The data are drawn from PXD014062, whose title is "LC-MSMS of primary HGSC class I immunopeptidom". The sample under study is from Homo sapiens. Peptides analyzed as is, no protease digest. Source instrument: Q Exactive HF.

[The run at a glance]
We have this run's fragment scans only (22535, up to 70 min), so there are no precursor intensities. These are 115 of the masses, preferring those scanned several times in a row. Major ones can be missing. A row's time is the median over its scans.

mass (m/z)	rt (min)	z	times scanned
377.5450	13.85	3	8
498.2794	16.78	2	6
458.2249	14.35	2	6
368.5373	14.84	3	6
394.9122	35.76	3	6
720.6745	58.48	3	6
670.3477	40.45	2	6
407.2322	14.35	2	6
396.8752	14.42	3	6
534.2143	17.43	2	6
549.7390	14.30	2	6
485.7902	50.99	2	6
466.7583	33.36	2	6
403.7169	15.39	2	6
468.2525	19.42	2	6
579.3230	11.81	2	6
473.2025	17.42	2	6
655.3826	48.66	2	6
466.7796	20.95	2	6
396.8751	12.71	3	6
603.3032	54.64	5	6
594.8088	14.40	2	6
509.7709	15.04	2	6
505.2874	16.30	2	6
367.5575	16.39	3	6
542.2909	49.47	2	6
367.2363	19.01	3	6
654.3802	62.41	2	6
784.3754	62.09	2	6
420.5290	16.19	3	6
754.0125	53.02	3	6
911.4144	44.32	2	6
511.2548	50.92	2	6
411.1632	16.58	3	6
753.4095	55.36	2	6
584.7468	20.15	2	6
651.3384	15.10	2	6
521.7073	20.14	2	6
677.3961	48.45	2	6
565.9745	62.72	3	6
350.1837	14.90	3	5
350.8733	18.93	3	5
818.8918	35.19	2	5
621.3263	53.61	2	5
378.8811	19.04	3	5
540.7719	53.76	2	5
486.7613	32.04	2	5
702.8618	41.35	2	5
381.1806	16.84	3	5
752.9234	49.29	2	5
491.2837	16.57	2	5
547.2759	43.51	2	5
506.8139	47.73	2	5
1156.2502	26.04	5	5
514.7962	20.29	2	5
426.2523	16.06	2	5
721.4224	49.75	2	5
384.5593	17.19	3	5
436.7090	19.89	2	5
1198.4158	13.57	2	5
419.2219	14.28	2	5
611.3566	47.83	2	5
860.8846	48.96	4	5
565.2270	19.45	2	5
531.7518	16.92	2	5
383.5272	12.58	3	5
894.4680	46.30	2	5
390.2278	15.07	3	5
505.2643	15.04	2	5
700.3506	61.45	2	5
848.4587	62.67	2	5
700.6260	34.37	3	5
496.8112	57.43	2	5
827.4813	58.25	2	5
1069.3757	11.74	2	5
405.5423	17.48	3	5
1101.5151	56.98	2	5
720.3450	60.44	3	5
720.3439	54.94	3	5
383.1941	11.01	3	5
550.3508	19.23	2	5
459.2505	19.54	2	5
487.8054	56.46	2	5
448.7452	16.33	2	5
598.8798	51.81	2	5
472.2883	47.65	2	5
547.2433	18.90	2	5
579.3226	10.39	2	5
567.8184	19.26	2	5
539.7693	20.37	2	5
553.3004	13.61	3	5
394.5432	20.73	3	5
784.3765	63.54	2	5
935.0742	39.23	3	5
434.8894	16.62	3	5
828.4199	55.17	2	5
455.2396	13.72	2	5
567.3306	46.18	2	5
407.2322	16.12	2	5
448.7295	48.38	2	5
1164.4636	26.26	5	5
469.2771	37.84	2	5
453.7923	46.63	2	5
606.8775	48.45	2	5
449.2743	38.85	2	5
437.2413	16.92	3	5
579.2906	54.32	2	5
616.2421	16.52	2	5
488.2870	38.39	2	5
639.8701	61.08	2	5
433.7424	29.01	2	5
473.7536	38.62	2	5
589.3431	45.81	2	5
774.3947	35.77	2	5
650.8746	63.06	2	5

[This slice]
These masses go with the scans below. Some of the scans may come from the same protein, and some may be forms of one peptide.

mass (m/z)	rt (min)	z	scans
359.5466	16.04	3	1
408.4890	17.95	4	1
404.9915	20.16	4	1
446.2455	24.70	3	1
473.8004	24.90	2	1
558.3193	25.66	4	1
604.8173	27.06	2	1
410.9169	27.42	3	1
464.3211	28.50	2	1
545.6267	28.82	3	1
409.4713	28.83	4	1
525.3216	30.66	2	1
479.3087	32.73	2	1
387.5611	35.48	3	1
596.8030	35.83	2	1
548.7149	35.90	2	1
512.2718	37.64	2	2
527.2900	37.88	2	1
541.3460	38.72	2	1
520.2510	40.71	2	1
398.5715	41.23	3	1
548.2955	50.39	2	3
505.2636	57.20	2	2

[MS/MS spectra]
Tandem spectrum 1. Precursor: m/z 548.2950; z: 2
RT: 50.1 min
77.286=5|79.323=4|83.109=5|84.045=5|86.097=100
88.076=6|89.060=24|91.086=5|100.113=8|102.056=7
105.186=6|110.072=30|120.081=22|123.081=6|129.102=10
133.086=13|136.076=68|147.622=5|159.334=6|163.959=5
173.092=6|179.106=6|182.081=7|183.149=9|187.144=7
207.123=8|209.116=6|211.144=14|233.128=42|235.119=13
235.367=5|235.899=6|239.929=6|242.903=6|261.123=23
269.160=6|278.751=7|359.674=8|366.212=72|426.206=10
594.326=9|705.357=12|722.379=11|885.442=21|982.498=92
Fragment ions: {"imm. L/I": 86.097, "y8": 982.498, "y3": 366.212, "imm. Y": 136.076, "internal PY-CO": 233.128, "imm. H": 110.072, "internal PY": 261.123, "y7": 885.442, "b2": 211.144, "internal PH": 235.119, "y6-NH3": 705.357, "y6": 722.379, "y5": 594.326, "a2": 183.149, "internal PH-CO": 207.123, "y2": 269.160, "imm. Q-NH3": 84.045}
Top hit: IPYQDLPHL
Confidence: very strong, 99%

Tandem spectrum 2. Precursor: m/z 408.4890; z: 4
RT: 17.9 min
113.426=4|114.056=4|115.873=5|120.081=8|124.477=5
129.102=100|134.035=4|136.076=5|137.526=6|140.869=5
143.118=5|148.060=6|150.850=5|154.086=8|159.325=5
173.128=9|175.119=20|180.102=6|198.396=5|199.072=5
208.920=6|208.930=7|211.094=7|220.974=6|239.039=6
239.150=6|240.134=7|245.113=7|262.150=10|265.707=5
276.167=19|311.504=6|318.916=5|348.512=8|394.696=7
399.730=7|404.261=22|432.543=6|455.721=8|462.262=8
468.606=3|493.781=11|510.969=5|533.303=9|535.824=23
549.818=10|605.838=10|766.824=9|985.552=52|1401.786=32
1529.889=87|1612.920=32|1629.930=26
Fragment ions: {"y12": 1529.889, "b8": 985.552, "y11": 1401.786, "y3": 404.261, "y1": 175.119, "y2": 276.167, "b9^2+": 549.818, "b10-NH3^2+": 605.838, "y4": 533.303}
Top hit: TKVRTRENLEKTR
Confidence: very strong, 99%

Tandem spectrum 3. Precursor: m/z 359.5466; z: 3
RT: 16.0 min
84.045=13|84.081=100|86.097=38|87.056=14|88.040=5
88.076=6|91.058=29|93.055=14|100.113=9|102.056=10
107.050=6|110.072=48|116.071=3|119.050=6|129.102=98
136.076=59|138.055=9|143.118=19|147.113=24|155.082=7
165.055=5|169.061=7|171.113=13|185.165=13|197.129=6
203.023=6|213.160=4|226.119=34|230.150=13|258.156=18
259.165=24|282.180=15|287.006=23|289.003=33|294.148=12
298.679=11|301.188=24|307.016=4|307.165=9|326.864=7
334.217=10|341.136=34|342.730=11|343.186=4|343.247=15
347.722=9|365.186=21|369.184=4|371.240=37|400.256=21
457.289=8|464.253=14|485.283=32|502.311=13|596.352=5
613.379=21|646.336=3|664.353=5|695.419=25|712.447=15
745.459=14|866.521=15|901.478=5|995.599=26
Fragment ions: {"imm. K-NH3": 84.081, "y1-H2O": 129.102, "imm. L/I": 86.097, "b3": 371.240, "b4": 485.283, "b6-NH3": 695.419, "y3-CH4SO": 301.188, "y1": 147.113, "b5": 613.379, "y3": 365.186, "y4-CH4SO": 400.256, "b2": 258.156, "b6": 712.447, "b8-CH4SO": 866.521, "a3": 343.247, "imm. N": 87.056, "y4": 464.253, "y2-CH4SO": 230.150, "y2": 294.148, "b5-NH3^2+": 298.679, "b6-H2O^2+": 347.722, "a4": 457.289, "b5-NH3": 596.352}
Top hit: RTLNKVAM[+15.9949]K
Confidence: very strong, 99%

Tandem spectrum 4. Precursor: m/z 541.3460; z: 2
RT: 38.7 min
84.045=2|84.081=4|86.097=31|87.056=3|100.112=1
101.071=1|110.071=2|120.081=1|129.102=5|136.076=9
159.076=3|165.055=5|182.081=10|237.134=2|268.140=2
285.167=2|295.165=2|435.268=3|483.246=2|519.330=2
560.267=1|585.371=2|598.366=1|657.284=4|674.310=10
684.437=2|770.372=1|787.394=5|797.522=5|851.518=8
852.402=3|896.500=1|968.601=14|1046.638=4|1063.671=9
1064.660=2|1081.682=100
Fragment ions: {"p": 1081.682, "imm. L/I": 86.097, "b7": 851.518, "y7": 797.522, "y5": 585.371, "imm. Q-NH3": 84.045, "y6": 684.437, "b2-NH3": 268.140, "b2": 285.167, "a1": 101.071, "b5": 598.366}
Top hit: QRLVTPRVL
Confidence: very strong, 99%

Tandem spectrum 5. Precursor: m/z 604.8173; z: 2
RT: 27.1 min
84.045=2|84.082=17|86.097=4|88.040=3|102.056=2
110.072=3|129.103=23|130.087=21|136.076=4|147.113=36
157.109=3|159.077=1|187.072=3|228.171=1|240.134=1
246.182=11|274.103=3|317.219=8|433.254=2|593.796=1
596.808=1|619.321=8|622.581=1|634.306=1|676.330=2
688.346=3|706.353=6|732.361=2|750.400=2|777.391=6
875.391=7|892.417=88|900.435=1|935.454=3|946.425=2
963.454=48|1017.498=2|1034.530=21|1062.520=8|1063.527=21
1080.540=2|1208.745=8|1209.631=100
Fragment ions: {"b8": 892.417, "b9": 963.454, "y1": 147.113, "y1-H2O": 129.103, "y1-NH3": 130.087, "a10": 1034.530, "imm. K-NH3": 84.082, "y2": 246.182, "y3": 317.219, "b5": 619.321, "b10": 1062.520, "b8-NH3": 875.391, "b7": 777.391, "b6": 706.353, "imm. L/I": 86.097, "imm. Y": 136.076, "internal GES": 274.103, "b6-H2O": 688.346, "a9": 935.454, "imm. D": 88.040, "internal GE": 187.072, "imm. E-H2O": 84.045, "b9-NH3": 946.425, "b3": 433.254, "imm. E": 102.056, "internal SA": 159.077, "y2-H2O": 228.171}
Top hit: RIYGESADAVK
Confidence: very strong, 99%

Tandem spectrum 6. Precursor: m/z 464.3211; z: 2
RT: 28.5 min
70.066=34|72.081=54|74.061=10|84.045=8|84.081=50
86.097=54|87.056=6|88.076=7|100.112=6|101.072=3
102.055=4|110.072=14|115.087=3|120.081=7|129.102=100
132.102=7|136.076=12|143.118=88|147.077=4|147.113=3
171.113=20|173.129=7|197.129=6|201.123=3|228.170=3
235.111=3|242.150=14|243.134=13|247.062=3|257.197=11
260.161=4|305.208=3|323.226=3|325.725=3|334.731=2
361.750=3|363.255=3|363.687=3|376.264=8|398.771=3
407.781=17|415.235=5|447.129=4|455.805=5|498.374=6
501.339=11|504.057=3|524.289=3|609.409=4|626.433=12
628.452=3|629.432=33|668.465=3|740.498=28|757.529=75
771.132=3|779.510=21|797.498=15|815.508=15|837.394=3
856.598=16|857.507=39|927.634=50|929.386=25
Fragment ions: {"a2": 143.118, "y6": 757.529, "imm. V": 72.081, "imm. L/I": 86.097, "imm. K-NH3": 84.081, "p": 927.634, "y5": 629.432, "y6-NH3": 740.498, "b7-NH3": 779.510, "b2": 171.113, "y7": 856.598, "y2-H2O": 242.150, "y2-NH3": 243.134, "internal KK": 257.197, "y4": 501.339, "imm. Q-NH3": 84.045, "y1": 132.102, "internal KKKL": 498.374, "p-NH3^2+": 455.805, "y2": 260.161, "internal VK": 228.170, "b7^2+": 398.771, "imm. Q": 101.072}
Top hit: AVKKKLQL
Confidence: very strong, 99%

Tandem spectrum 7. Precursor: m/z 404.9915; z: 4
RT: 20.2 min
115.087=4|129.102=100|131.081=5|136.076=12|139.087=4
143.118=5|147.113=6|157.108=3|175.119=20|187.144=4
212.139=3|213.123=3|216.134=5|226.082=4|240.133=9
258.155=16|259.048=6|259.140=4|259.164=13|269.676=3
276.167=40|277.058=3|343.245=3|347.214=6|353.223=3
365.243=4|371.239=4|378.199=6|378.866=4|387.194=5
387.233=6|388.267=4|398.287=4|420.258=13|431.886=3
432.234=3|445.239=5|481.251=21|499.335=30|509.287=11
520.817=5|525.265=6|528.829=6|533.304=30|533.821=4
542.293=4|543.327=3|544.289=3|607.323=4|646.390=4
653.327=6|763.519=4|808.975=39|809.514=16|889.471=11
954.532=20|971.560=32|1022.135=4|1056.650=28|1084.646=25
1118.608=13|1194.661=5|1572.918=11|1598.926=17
Fragment ions: {"y2": 276.167, "p^2+": 808.975, "b8": 971.560, "y4": 533.304, "b4": 499.335, "a9": 1056.650, "b9": 1084.646, "b8-NH3": 954.532, "y1": 175.119, "b2": 258.155, "b7-H2O^2+": 420.258, "y9": 1118.608, "y8^2+": 509.287, "y7": 889.471, "y3-NH3": 387.233, "y7^2+": 445.239, "y5^3+": 216.134, "internal RLK": 398.287, "y5": 646.390, "b3": 371.239, "y2-NH3": 259.140, "b9-H2O^2+": 533.821, "y1-H2O": 157.108, "a3": 343.245}
Top hit: TRLKTKENLEKTR
Confidence: very strong, 99%

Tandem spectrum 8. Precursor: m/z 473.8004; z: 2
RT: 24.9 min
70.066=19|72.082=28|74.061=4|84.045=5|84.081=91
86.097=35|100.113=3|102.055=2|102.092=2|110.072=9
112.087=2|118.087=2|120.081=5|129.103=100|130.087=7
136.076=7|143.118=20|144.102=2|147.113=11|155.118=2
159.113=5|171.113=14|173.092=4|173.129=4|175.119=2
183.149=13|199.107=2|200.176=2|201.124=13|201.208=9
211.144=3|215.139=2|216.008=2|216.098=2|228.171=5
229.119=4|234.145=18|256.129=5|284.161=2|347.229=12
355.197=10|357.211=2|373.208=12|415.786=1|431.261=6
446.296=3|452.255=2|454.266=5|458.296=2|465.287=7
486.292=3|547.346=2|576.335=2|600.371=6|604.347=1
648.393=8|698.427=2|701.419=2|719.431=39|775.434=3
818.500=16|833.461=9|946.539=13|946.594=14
Fragment ions: {"y1-H2O": 129.103, "imm. K-NH3": 84.081, "y7": 719.431, "imm. L/I": 86.097, "imm. V": 72.082, "y2": 234.145, "y8": 818.500, "p": 946.594, "internal VATT": 373.208, "y3": 347.229, "y1": 147.113, "y6": 648.393, "p-NH3^2+": 465.287, "y1-NH3": 130.087, "b6": 600.371, "b2": 228.171, "imm. T": 74.061, "b2-NH3": 211.144, "y4": 446.296, "a2": 200.176, "y5": 547.346, "y7-H2O": 701.419, "y4-NH3^2+": 215.139}
Top hit: KVATTVISK
Confidence: very strong, 99%

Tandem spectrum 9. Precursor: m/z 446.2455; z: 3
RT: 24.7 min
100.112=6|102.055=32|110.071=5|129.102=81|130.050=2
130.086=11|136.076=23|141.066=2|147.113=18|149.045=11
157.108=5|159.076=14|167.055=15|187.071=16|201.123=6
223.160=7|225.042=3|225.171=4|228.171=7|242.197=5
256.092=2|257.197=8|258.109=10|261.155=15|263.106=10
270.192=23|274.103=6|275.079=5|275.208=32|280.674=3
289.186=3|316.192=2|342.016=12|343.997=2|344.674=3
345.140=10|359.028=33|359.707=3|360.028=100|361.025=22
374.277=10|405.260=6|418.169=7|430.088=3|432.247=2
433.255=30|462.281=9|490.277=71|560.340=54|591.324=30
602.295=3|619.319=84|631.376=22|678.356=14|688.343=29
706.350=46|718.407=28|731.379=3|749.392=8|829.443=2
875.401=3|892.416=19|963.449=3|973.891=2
Against scan 5, this peptide measures about 128.09 Da heavier. The peaks in common include that scan's b3, b5, b6, b8, b9 and y1. Shifted by that mass: scan 5's y2 to 374.277 (y3 here).
Fragment ions: {"b5": 619.319, "y1-H2O": 129.102, "b4": 490.277, "y5": 560.340, "b6": 706.350, "y2": 275.208, "imm. E": 102.055, "a5": 591.324, "b3": 433.255, "b6-H2O": 688.343, "y7": 718.407, "b2": 270.192, "imm. Y": 136.076, "y6": 631.376, "b8": 892.416, "y1": 147.113, "internal GE": 187.071, "internal SA": 159.076, "a6": 678.356, "y1-NH3": 130.086, "internal GESA": 345.140, "y3": 374.277, "internal ADA": 258.109, "a4": 462.281, "y2-H2O": 257.197, "internal VK": 228.171, "y4^2+": 223.160, "a3": 405.260, "internal GES": 274.103, "a2": 242.197, "b9": 963.449, "b6-H2O^2+": 344.674, "y7^2+": 359.707, "y5^2+": 280.674, "b5-NH3": 602.295, "internal GES-H2O": 256.092, "y8-H2O": 829.443, "y6^2+": 316.192, "internal SA-H2O": 141.066}
Top hit: RIYGESADAVKK
Confidence: very strong, 99%

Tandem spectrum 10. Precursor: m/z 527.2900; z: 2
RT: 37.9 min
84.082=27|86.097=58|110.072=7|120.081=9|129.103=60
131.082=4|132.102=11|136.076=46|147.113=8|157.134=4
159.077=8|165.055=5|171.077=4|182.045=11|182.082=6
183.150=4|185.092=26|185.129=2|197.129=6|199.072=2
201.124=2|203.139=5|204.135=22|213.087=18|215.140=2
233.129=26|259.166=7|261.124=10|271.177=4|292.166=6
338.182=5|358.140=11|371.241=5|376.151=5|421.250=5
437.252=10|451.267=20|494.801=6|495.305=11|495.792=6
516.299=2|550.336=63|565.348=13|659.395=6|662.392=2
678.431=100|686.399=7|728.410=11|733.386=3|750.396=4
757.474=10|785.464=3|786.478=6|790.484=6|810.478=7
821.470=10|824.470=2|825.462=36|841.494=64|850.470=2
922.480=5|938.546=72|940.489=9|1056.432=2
Fragment ions: {"y5": 678.431, "y7": 938.546, "y6": 841.494, "y4": 550.336, "imm. L/I": 86.097, "imm. Y": 136.076, "imm. K-NH3": 84.082, "a2": 185.092, "internal PY-CO": 233.129, "y3": 451.267, "b2": 213.087, "b3-H2O": 358.140, "y1": 132.102, "internal PY": 261.124, "internal YK": 292.166, "b7": 922.480, "y6^2+": 421.250, "b3": 376.151, "y2-NH3": 271.177, "y6-NH3": 824.470}
Top hit: DPYKVYRI
Confidence: very strong, 99%

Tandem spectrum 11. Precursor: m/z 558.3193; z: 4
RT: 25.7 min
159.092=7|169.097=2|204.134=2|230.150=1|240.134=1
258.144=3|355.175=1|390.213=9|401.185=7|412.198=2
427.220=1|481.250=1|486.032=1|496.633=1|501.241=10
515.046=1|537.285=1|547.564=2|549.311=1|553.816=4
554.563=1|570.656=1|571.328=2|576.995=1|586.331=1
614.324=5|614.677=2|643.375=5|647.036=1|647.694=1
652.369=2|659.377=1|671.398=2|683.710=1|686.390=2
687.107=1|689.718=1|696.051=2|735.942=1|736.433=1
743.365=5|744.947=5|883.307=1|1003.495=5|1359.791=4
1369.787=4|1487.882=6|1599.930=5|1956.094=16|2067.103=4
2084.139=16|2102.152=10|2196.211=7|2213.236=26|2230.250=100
Fragment ions: {"p": 2230.250, "b17": 2084.139, "b4": 501.241, "y12": 1487.882, "b5": 614.324, "b6": 743.365, "b11": 1369.787, "p-H2O^4+": 553.816, "y11": 1359.791, "b17-NH3": 2067.103, "y2-H2O": 258.144, "b16^3+": 652.369, "y11-H2O^2+": 671.398, "b15^3+": 614.677, "a5": 586.331, "y12^3+": 496.633}
Top hit: TRENLEKTRLKTKENLEK
Confidence: strong, 90%

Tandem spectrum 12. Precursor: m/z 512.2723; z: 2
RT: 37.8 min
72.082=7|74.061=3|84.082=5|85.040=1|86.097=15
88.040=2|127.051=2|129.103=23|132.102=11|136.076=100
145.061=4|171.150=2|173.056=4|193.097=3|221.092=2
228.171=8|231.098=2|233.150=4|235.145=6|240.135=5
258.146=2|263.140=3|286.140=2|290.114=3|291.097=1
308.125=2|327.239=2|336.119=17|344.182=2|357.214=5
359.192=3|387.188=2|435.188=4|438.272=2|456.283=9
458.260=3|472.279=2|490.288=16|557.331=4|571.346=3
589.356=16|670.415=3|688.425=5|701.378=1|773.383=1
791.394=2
Fragment ions: {"imm. Y": 136.076, "b3": 336.119, "y5": 589.356, "y4": 490.288, "imm. L/I": 86.097, "y1": 132.102, "internal VVKE": 456.283, "internal VK": 228.171, "imm. V": 72.082, "internal YV-CO": 235.145, "y6": 688.425, "imm. K-NH3": 84.082, "internal KE-H2O": 240.135, "internal VKE": 357.214, "y2": 233.150, "b2": 173.056, "a2": 145.061, "b4": 435.188, "internal YV": 263.140, "imm. T": 74.061, "y5-H2O": 571.346, "internal KET": 359.192, "internal VKET": 458.260, "internal GY-CO": 193.097, "y6-H2O": 670.415, "a3": 308.125, "a1": 88.040, "y4-H2O": 472.279, "b7": 791.394, "internal GY": 221.092, "y3-H2O": 344.182, "internal ET": 231.098, "internal KE": 258.146, "internal VVK": 327.239, "b7-H2O": 773.383}
Top hit: DGYVVKETI
Confidence: very strong, 99%

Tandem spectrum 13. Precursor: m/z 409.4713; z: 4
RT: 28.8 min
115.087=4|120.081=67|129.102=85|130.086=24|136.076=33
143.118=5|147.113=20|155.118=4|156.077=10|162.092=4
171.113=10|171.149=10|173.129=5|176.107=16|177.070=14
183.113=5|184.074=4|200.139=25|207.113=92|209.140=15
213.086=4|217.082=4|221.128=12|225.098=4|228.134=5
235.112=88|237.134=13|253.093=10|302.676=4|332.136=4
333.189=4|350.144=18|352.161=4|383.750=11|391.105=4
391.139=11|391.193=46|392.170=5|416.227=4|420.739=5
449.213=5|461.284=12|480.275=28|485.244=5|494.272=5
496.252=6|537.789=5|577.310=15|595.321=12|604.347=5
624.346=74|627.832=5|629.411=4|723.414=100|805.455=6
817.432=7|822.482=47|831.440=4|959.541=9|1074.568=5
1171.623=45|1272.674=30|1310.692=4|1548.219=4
Fragment ions: {"y6": 723.414, "y1-H2O": 129.102, "y5": 624.346, "imm. F": 120.081, "y7": 822.482, "y10": 1171.623, "imm. Y": 136.076, "y11": 1272.674, "y8^2+": 480.275, "y1-NH3": 130.086, "y1": 147.113, "internal PDH": 350.144, "y10-H2O^2+": 577.310, "internal HV-CO": 209.140, "internal HV": 237.134, "y4": 461.284, "internal DH": 253.093, "y8": 959.541, "y7-NH3": 805.455, "internal PDHV": 449.213, "y9^2+": 537.789, "y9": 1074.568, "y11-H2O^2+": 627.832, "internal DHV": 352.161, "internal PD": 213.086, "internal DH-CO": 225.098}
Top hit: KSFTPDHVVYARSK
Confidence: very strong, 99%

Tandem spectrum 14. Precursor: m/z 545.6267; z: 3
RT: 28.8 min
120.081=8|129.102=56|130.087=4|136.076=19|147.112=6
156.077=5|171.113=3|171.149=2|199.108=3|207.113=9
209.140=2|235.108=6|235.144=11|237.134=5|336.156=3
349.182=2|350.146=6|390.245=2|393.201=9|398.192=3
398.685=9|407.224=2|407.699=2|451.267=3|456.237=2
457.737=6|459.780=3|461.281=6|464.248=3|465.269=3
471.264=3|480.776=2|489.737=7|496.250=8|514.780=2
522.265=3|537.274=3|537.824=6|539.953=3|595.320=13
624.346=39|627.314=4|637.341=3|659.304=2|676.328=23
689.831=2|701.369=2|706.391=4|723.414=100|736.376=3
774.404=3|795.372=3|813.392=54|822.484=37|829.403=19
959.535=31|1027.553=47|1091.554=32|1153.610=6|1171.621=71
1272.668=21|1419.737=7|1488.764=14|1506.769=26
Same neutral mass as scan 13, in a different charge state and at about the same time. The peaks in common include that scan's y1, y4, y5, y6, y7, y8, y10 and y11.
Fragment ions: {"y6": 723.414, "y10": 1171.621, "y1-H2O": 129.102, "b7": 813.392, "y5": 624.346, "y7": 822.484, "y8": 959.535, "y13": 1506.769, "b6": 676.328, "y11": 1272.668, "imm. Y": 136.076, "b13": 1488.764, "b7-NH3^2+": 398.685, "internal SF-CO": 207.113, "imm. F": 120.081, "y12": 1419.737, "internal SF": 235.108, "y4": 461.281, "internal PDH": 350.146, "y10-H2O": 1153.610, "y1": 147.112, "internal HV": 237.134, "y1-NH3": 130.087, "y6-NH3": 706.391, "b7-H2O": 795.372, "p-NH3^3+": 539.953, "b4": 464.248, "b2-NH3": 199.108, "y8-H2O^2+": 471.264, "b7-H2O^2+": 398.192, "b13-NH3^2+": 736.376, "internal SFT": 336.156, "b6-NH3": 659.304, "internal HV-CO": 209.140, "b12^2+": 701.369, "y3": 390.245}
Top hit: KSFTPDHVVYARSK
Confidence: very strong, 99%

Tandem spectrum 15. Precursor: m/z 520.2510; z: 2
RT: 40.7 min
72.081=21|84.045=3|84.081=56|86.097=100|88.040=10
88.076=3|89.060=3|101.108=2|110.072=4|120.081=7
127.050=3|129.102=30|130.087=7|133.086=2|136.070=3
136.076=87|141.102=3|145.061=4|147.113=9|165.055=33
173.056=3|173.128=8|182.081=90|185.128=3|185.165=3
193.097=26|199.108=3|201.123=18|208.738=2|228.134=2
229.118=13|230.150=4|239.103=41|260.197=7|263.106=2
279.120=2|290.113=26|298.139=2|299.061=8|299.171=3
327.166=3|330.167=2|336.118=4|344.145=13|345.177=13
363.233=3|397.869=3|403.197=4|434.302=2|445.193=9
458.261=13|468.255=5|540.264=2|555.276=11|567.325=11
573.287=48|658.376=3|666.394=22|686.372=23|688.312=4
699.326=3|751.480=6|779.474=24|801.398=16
Fragment ions: {"imm. L/I": 86.097, "y1": 182.081, "imm. Y": 136.076, "imm. K-NH3": 84.081, "b5": 573.287, "y2": 239.103, "b6": 686.372, "internal DL-CO": 201.123, "b7": 801.398, "b3": 345.177, "internal DL": 229.118, "internal DLD": 344.145, "b4": 458.261, "b5-H2O": 555.276, "imm. D": 88.040, "internal TDLD": 445.193, "y3-H2O": 336.118, "internal DG-CO": 145.061, "b2": 230.150, "a6": 658.376, "b3-H2O": 327.166, "internal DG": 173.056, "internal TDL": 330.167, "a1": 101.108}
Top hit: KTDLDLDGY
Confidence: very strong, 99%

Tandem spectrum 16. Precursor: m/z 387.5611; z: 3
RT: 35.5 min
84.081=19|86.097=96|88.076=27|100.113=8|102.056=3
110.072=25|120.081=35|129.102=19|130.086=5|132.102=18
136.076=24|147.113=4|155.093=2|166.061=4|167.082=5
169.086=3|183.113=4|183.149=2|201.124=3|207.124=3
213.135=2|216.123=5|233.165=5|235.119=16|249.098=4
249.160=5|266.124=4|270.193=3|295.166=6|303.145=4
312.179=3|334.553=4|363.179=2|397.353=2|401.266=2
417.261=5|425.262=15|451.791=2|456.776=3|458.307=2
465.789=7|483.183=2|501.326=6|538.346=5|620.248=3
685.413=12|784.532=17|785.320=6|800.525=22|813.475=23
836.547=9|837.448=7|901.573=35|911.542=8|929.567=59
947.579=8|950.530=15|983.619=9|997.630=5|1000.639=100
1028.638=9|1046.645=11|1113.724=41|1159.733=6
Fragment ions: {"imm. L/I": 86.097, "imm. F": 120.081, "imm. H": 110.072, "y6": 813.475, "y1": 132.102, "y7": 950.530, "y3": 425.262, "y5": 685.413, "y4": 538.346, "y2-H2O": 270.193, "internal PHQ": 363.179, "y3^2+": 213.135, "a2": 183.149}
Top hit: IPHQFIHRI
Confidence: very strong, 99%
Likely interfering peptide: FLRVRKEVL, charge 3, m/z 387.25; its peaks: b3 417.261, b6 800.525, b7 929.567, b8 1028.638

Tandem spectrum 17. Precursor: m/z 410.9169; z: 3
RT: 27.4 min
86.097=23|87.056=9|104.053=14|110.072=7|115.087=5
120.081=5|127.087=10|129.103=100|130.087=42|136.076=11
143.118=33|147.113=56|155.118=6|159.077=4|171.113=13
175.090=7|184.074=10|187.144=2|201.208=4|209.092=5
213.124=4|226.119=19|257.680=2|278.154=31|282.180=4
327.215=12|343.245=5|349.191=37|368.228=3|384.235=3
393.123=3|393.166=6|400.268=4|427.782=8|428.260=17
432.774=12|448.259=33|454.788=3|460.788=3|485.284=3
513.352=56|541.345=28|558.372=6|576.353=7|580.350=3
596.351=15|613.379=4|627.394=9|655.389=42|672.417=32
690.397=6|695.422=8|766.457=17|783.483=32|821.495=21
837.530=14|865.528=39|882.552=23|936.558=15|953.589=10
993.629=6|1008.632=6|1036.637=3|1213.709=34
Fragment ions: {"y1-H2O": 129.103, "a5": 513.352, "y1": 147.113, "b6": 655.389, "y1-NH3": 130.087, "b8-NH3": 865.528, "y3": 349.191, "a2": 143.118, "y4": 448.259, "b7": 783.483, "y2": 278.154, "b5": 541.345, "imm. L/I": 86.097, "b8": 882.552, "b7-NH3": 766.457, "b4": 428.260, "b9-NH3": 936.558, "imm. M": 104.053, "b2": 171.113, "b8-H2O^2+": 432.774, "b3": 327.215, "b9": 953.589, "imm. N": 87.056, "a6": 627.394, "y5": 576.353, "y6": 690.397, "a4": 400.268, "y10^2+": 580.350, "internal RTLN": 485.284}
Top hit: AVRTLNKVAMK
Confidence: very strong, 99%

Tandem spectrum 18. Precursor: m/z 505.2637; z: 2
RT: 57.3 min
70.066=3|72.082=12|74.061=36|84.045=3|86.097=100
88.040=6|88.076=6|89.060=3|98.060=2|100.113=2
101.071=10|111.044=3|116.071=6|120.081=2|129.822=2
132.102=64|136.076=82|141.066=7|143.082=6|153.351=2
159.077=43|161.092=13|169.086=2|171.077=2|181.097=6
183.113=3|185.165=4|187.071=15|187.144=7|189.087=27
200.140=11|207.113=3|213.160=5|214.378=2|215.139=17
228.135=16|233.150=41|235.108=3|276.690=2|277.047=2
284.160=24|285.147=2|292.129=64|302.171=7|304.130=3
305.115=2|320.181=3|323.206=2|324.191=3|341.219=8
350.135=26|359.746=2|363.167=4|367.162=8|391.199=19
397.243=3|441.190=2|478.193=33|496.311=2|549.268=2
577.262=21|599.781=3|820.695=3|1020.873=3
Fragment ions: {"imm. L/I": 86.097, "imm. Y": 136.076, "internal YQ": 292.129, "y1": 132.102, "a2": 159.077, "y2": 233.150, "imm. T": 74.061, "b4": 478.193, "internal ST": 189.087, "b3": 350.135, "b5": 577.262, "internal YQV": 391.199, "y2-H2O": 215.139, "internal QV": 228.135, "b2": 187.071, "internal ST-CO": 161.092, "imm. V": 72.082, "internal QV-CO": 200.140, "imm. Q": 101.071, "internal QVL": 341.219, "y3-H2O": 302.171, "a1": 88.040, "internal VL": 213.160, "internal AYQ": 363.167, "internal VL-CO": 185.165, "internal AY": 235.108, "imm. Q-NH3": 84.045, "internal AY-CO": 207.113, "y3": 320.181, "a5": 549.268, "internal ST-H2O": 171.077}
Top hit: DAYQVLSTL
Confidence: very strong, 99%

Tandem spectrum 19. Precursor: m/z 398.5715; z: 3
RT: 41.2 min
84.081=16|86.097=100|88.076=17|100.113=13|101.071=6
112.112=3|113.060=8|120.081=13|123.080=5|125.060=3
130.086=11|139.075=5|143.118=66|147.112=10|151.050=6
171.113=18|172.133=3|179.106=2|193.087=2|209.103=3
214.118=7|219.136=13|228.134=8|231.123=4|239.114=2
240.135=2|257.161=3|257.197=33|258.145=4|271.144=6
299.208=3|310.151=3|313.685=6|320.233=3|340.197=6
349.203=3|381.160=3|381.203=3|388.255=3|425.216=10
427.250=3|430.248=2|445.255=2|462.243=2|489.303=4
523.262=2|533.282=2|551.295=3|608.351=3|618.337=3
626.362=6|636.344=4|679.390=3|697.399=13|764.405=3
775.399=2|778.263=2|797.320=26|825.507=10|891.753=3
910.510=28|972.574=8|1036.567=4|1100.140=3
Fragment ions: {"imm. L/I": 86.097, "a2": 143.118, "y9": 910.510, "b2": 171.113, "imm. K-NH3": 84.081, "y6": 697.399, "y1-NH3": 130.086, "y1": 147.112, "internal LGG": 228.134, "internal GGV": 214.118, "imm. Q": 101.071, "y5^2+": 313.685, "y5": 626.362, "y6-H2O^2+": 340.197, "y4": 489.303, "y2-NH3": 258.145, "internal AH": 209.103, "y2-H2O": 257.161, "y5-H2O": 608.351, "y3": 388.255, "y8^2+": 427.250, "y6-H2O": 679.390, "internal AHT": 310.151, "y6^2+": 349.203, "internal HT": 239.114}
Top hit: GLLGGVAHTLQK
Confidence: very strong, 99%

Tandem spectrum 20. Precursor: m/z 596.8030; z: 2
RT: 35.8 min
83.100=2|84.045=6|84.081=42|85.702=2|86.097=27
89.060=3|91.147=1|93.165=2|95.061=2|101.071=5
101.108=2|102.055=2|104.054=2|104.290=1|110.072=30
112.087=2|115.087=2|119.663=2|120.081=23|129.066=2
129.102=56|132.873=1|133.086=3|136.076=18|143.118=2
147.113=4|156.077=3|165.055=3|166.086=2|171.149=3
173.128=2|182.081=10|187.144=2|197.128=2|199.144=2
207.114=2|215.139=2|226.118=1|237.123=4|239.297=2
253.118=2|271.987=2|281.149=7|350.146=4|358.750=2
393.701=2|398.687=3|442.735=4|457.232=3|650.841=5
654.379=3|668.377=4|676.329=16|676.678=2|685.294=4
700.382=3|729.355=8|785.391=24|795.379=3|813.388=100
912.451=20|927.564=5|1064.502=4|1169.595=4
Against scan 13, this peptide measures about 442.26 Da lighter. Shifted by that mass: scan 13's y5 to 182.081 (y1 here), y6 to 281.149 (y2 here), y10 to 729.355 (y6 here).
Fragment ions: {"b7": 813.388, "imm. K-NH3": 84.081, "imm. H": 110.072, "a7": 785.391, "imm. F": 120.081, "b8": 912.451, "imm. Y": 136.076, "b6": 676.329, "y1": 182.081, "y6": 729.355, "y2": 281.149, "y9": 1064.502, "internal PDH": 350.146, "internal VV-CO": 171.149, "b7-H2O": 795.379, "b7-NH3^2+": 398.687, "internal VV": 199.144, "a1": 101.108}
Top hit: KSFTPDHVVY
Confidence: very strong, 99%

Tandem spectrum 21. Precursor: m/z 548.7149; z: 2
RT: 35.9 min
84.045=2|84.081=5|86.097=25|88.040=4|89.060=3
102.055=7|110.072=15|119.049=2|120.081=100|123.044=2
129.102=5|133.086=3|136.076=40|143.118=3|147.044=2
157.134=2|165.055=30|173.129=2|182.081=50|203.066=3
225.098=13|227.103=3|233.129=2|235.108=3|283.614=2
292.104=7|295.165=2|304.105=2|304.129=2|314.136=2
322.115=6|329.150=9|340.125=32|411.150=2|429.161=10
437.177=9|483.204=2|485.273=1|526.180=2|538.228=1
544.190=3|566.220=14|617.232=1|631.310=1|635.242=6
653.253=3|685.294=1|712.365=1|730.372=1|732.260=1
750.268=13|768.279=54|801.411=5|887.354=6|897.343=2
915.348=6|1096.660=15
Fragment ions: {"imm. F": 120.081, "b7": 768.279, "y1": 182.081, "imm. Y": 136.076, "b3": 340.125, "imm. H": 110.072, "b5": 566.220, "b2": 225.098, "b7-H2O": 750.268, "internal SDPE": 429.161, "b4": 437.177, "y2": 329.150, "imm. E": 102.055, "b8": 915.348, "b3-H2O": 322.115, "a8": 887.354, "b6-H2O": 635.242, "imm. D": 88.040, "internal SD": 203.066, "internal PE": 227.103, "b6": 653.253, "imm. E-H2O": 84.045, "b5^2+": 283.614, "internal PES": 314.136, "b8-H2O": 897.343, "a5": 538.228}
Top hit: HSDPESDFY
Confidence: very strong, 99%

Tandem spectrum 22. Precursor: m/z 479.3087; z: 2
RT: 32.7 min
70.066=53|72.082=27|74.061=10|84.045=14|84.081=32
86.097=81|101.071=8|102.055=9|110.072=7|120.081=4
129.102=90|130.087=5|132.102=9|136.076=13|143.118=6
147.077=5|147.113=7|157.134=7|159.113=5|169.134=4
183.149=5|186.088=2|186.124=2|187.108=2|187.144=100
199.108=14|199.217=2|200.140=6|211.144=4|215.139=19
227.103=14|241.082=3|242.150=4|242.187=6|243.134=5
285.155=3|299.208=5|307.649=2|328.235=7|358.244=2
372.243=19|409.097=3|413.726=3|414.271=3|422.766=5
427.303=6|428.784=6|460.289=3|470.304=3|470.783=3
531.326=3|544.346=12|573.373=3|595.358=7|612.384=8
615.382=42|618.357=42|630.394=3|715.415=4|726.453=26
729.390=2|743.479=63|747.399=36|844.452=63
Fragment ions: {"a2": 187.144, "y1-H2O": 129.102, "imm. L/I": 86.097, "y7": 743.479, "imm. P": 70.066, "y6": 615.382, "imm. K-NH3": 84.081, "y7-NH3": 726.453, "y7^2+": 372.243, "b2": 215.139, "internal TP": 199.108, "y5": 544.346, "a1": 74.061, "y3-H2O": 328.235, "y1": 147.113, "y2-H2O": 200.140, "internal IK": 242.187, "y8^2+": 428.784, "y1-NH3": 130.087, "p-H2O^2+": 470.304, "b4": 414.271}
Top hit: TIKATPKAK
Confidence: strong, 85%
Alternatives: TLKAKVGQL - very weak, 5%

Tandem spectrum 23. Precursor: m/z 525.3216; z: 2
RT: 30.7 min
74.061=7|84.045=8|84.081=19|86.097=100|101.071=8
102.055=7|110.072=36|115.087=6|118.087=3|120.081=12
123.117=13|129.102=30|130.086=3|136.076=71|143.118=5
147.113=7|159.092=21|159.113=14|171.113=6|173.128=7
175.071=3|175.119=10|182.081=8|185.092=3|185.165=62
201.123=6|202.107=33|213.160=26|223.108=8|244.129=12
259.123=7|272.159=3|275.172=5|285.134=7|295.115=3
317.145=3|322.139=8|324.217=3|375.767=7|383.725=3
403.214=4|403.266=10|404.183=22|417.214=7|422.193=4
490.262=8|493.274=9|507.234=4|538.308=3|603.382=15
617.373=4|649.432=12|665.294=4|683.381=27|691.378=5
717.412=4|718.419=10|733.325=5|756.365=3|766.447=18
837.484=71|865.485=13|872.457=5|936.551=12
Fragment ions: {"imm. L/I": 86.097, "y7": 837.484, "imm. Y": 136.076, "a2": 185.165, "y1-H2O": 129.102, "b2": 213.160, "imm. K-NH3": 84.081, "y6": 766.447, "y5": 603.382, "y8": 936.551, "y3": 403.266, "imm. Q": 101.071, "imm. Q-NH3": 84.045, "internal AYS": 322.139, "y1": 147.113, "internal SL-CO": 173.128, "internal SL": 201.123, "internal VA": 171.113, "internal VA-CO": 143.118, "y2": 275.172, "y6^2+": 383.725, "y1-NH3": 130.086}
Top hit: IVAYSLKQK
Confidence: very strong, 99%

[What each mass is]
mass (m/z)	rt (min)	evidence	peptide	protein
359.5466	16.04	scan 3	RTLNKVAM[+15.9949]K	COPG1 (or a close relative)
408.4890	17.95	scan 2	TKVRTRENLEKTR	CAVIN1
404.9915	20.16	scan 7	TRLKTKENLEKTR	CAVIN1
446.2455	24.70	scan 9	RIYGESADAVKK	FXR1
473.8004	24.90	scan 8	KVATTVISK	SERPING1
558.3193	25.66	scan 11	TRENLEKTRLKTKENLEK	CAVIN1
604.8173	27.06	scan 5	RIYGESADAVK	FXR1
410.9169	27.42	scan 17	AVRTLNKVAMK	COPG1 (or a close relative)
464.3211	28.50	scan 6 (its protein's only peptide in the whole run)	AVKKKLQL	VPS39 (rests on one peptide)
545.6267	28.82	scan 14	KSFTPDHVVYARSK	CAVIN1
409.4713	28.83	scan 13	KSFTPDHVVYARSK	CAVIN1
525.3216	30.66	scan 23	IVAYSLKQK	SLFN5
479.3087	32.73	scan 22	TIKATPKAK	-
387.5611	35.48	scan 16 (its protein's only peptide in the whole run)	IPHQFIHRI	GPD1L (rests on one peptide)
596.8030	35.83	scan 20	KSFTPDHVVY	CAVIN1
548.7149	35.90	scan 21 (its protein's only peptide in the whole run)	HSDPESDFY	SUPT7L (rests on one peptide)
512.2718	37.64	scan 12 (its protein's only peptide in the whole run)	DGYVVKETI	RPS6KA1 (rests on one peptide)
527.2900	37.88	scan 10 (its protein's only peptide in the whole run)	DPYKVYRI	IRF4 (rests on one peptide)
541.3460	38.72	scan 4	QRLVTPRVL	RPS6
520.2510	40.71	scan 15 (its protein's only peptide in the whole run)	KTDLDLDGY	EPS15L1 (rests on one peptide)
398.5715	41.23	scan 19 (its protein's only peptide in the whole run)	GLLGGVAHTLQK	PLIN1 (rests on one peptide)
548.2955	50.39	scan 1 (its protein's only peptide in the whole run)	IPYQDLPHL	MGLL (rests on one peptide)
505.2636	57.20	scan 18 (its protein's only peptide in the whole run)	DAYQVLSTL	STAG2 (rests on one peptide)

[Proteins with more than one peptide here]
- Scans 2, 7, 11, 13, 14 and 20: 5 peptides of Caveolae-associated protein 1 (CAVIN1, Q6NZI2). These scans cover residues 244-267 and 299-312 of its 390 residues.
- Scans 3 and 17: 2 peptides of Coatomer subunit gamma-1 (COPG1, Q9Y678). These scans cover residues 307-317 of its 874 residues. Each could also come from a close relative.
- Scans 5 and 9: 2 peptides of RNA-binding protein FXR1 (FXR1, P51114). These scans cover residues 263-274 of its 621 residues.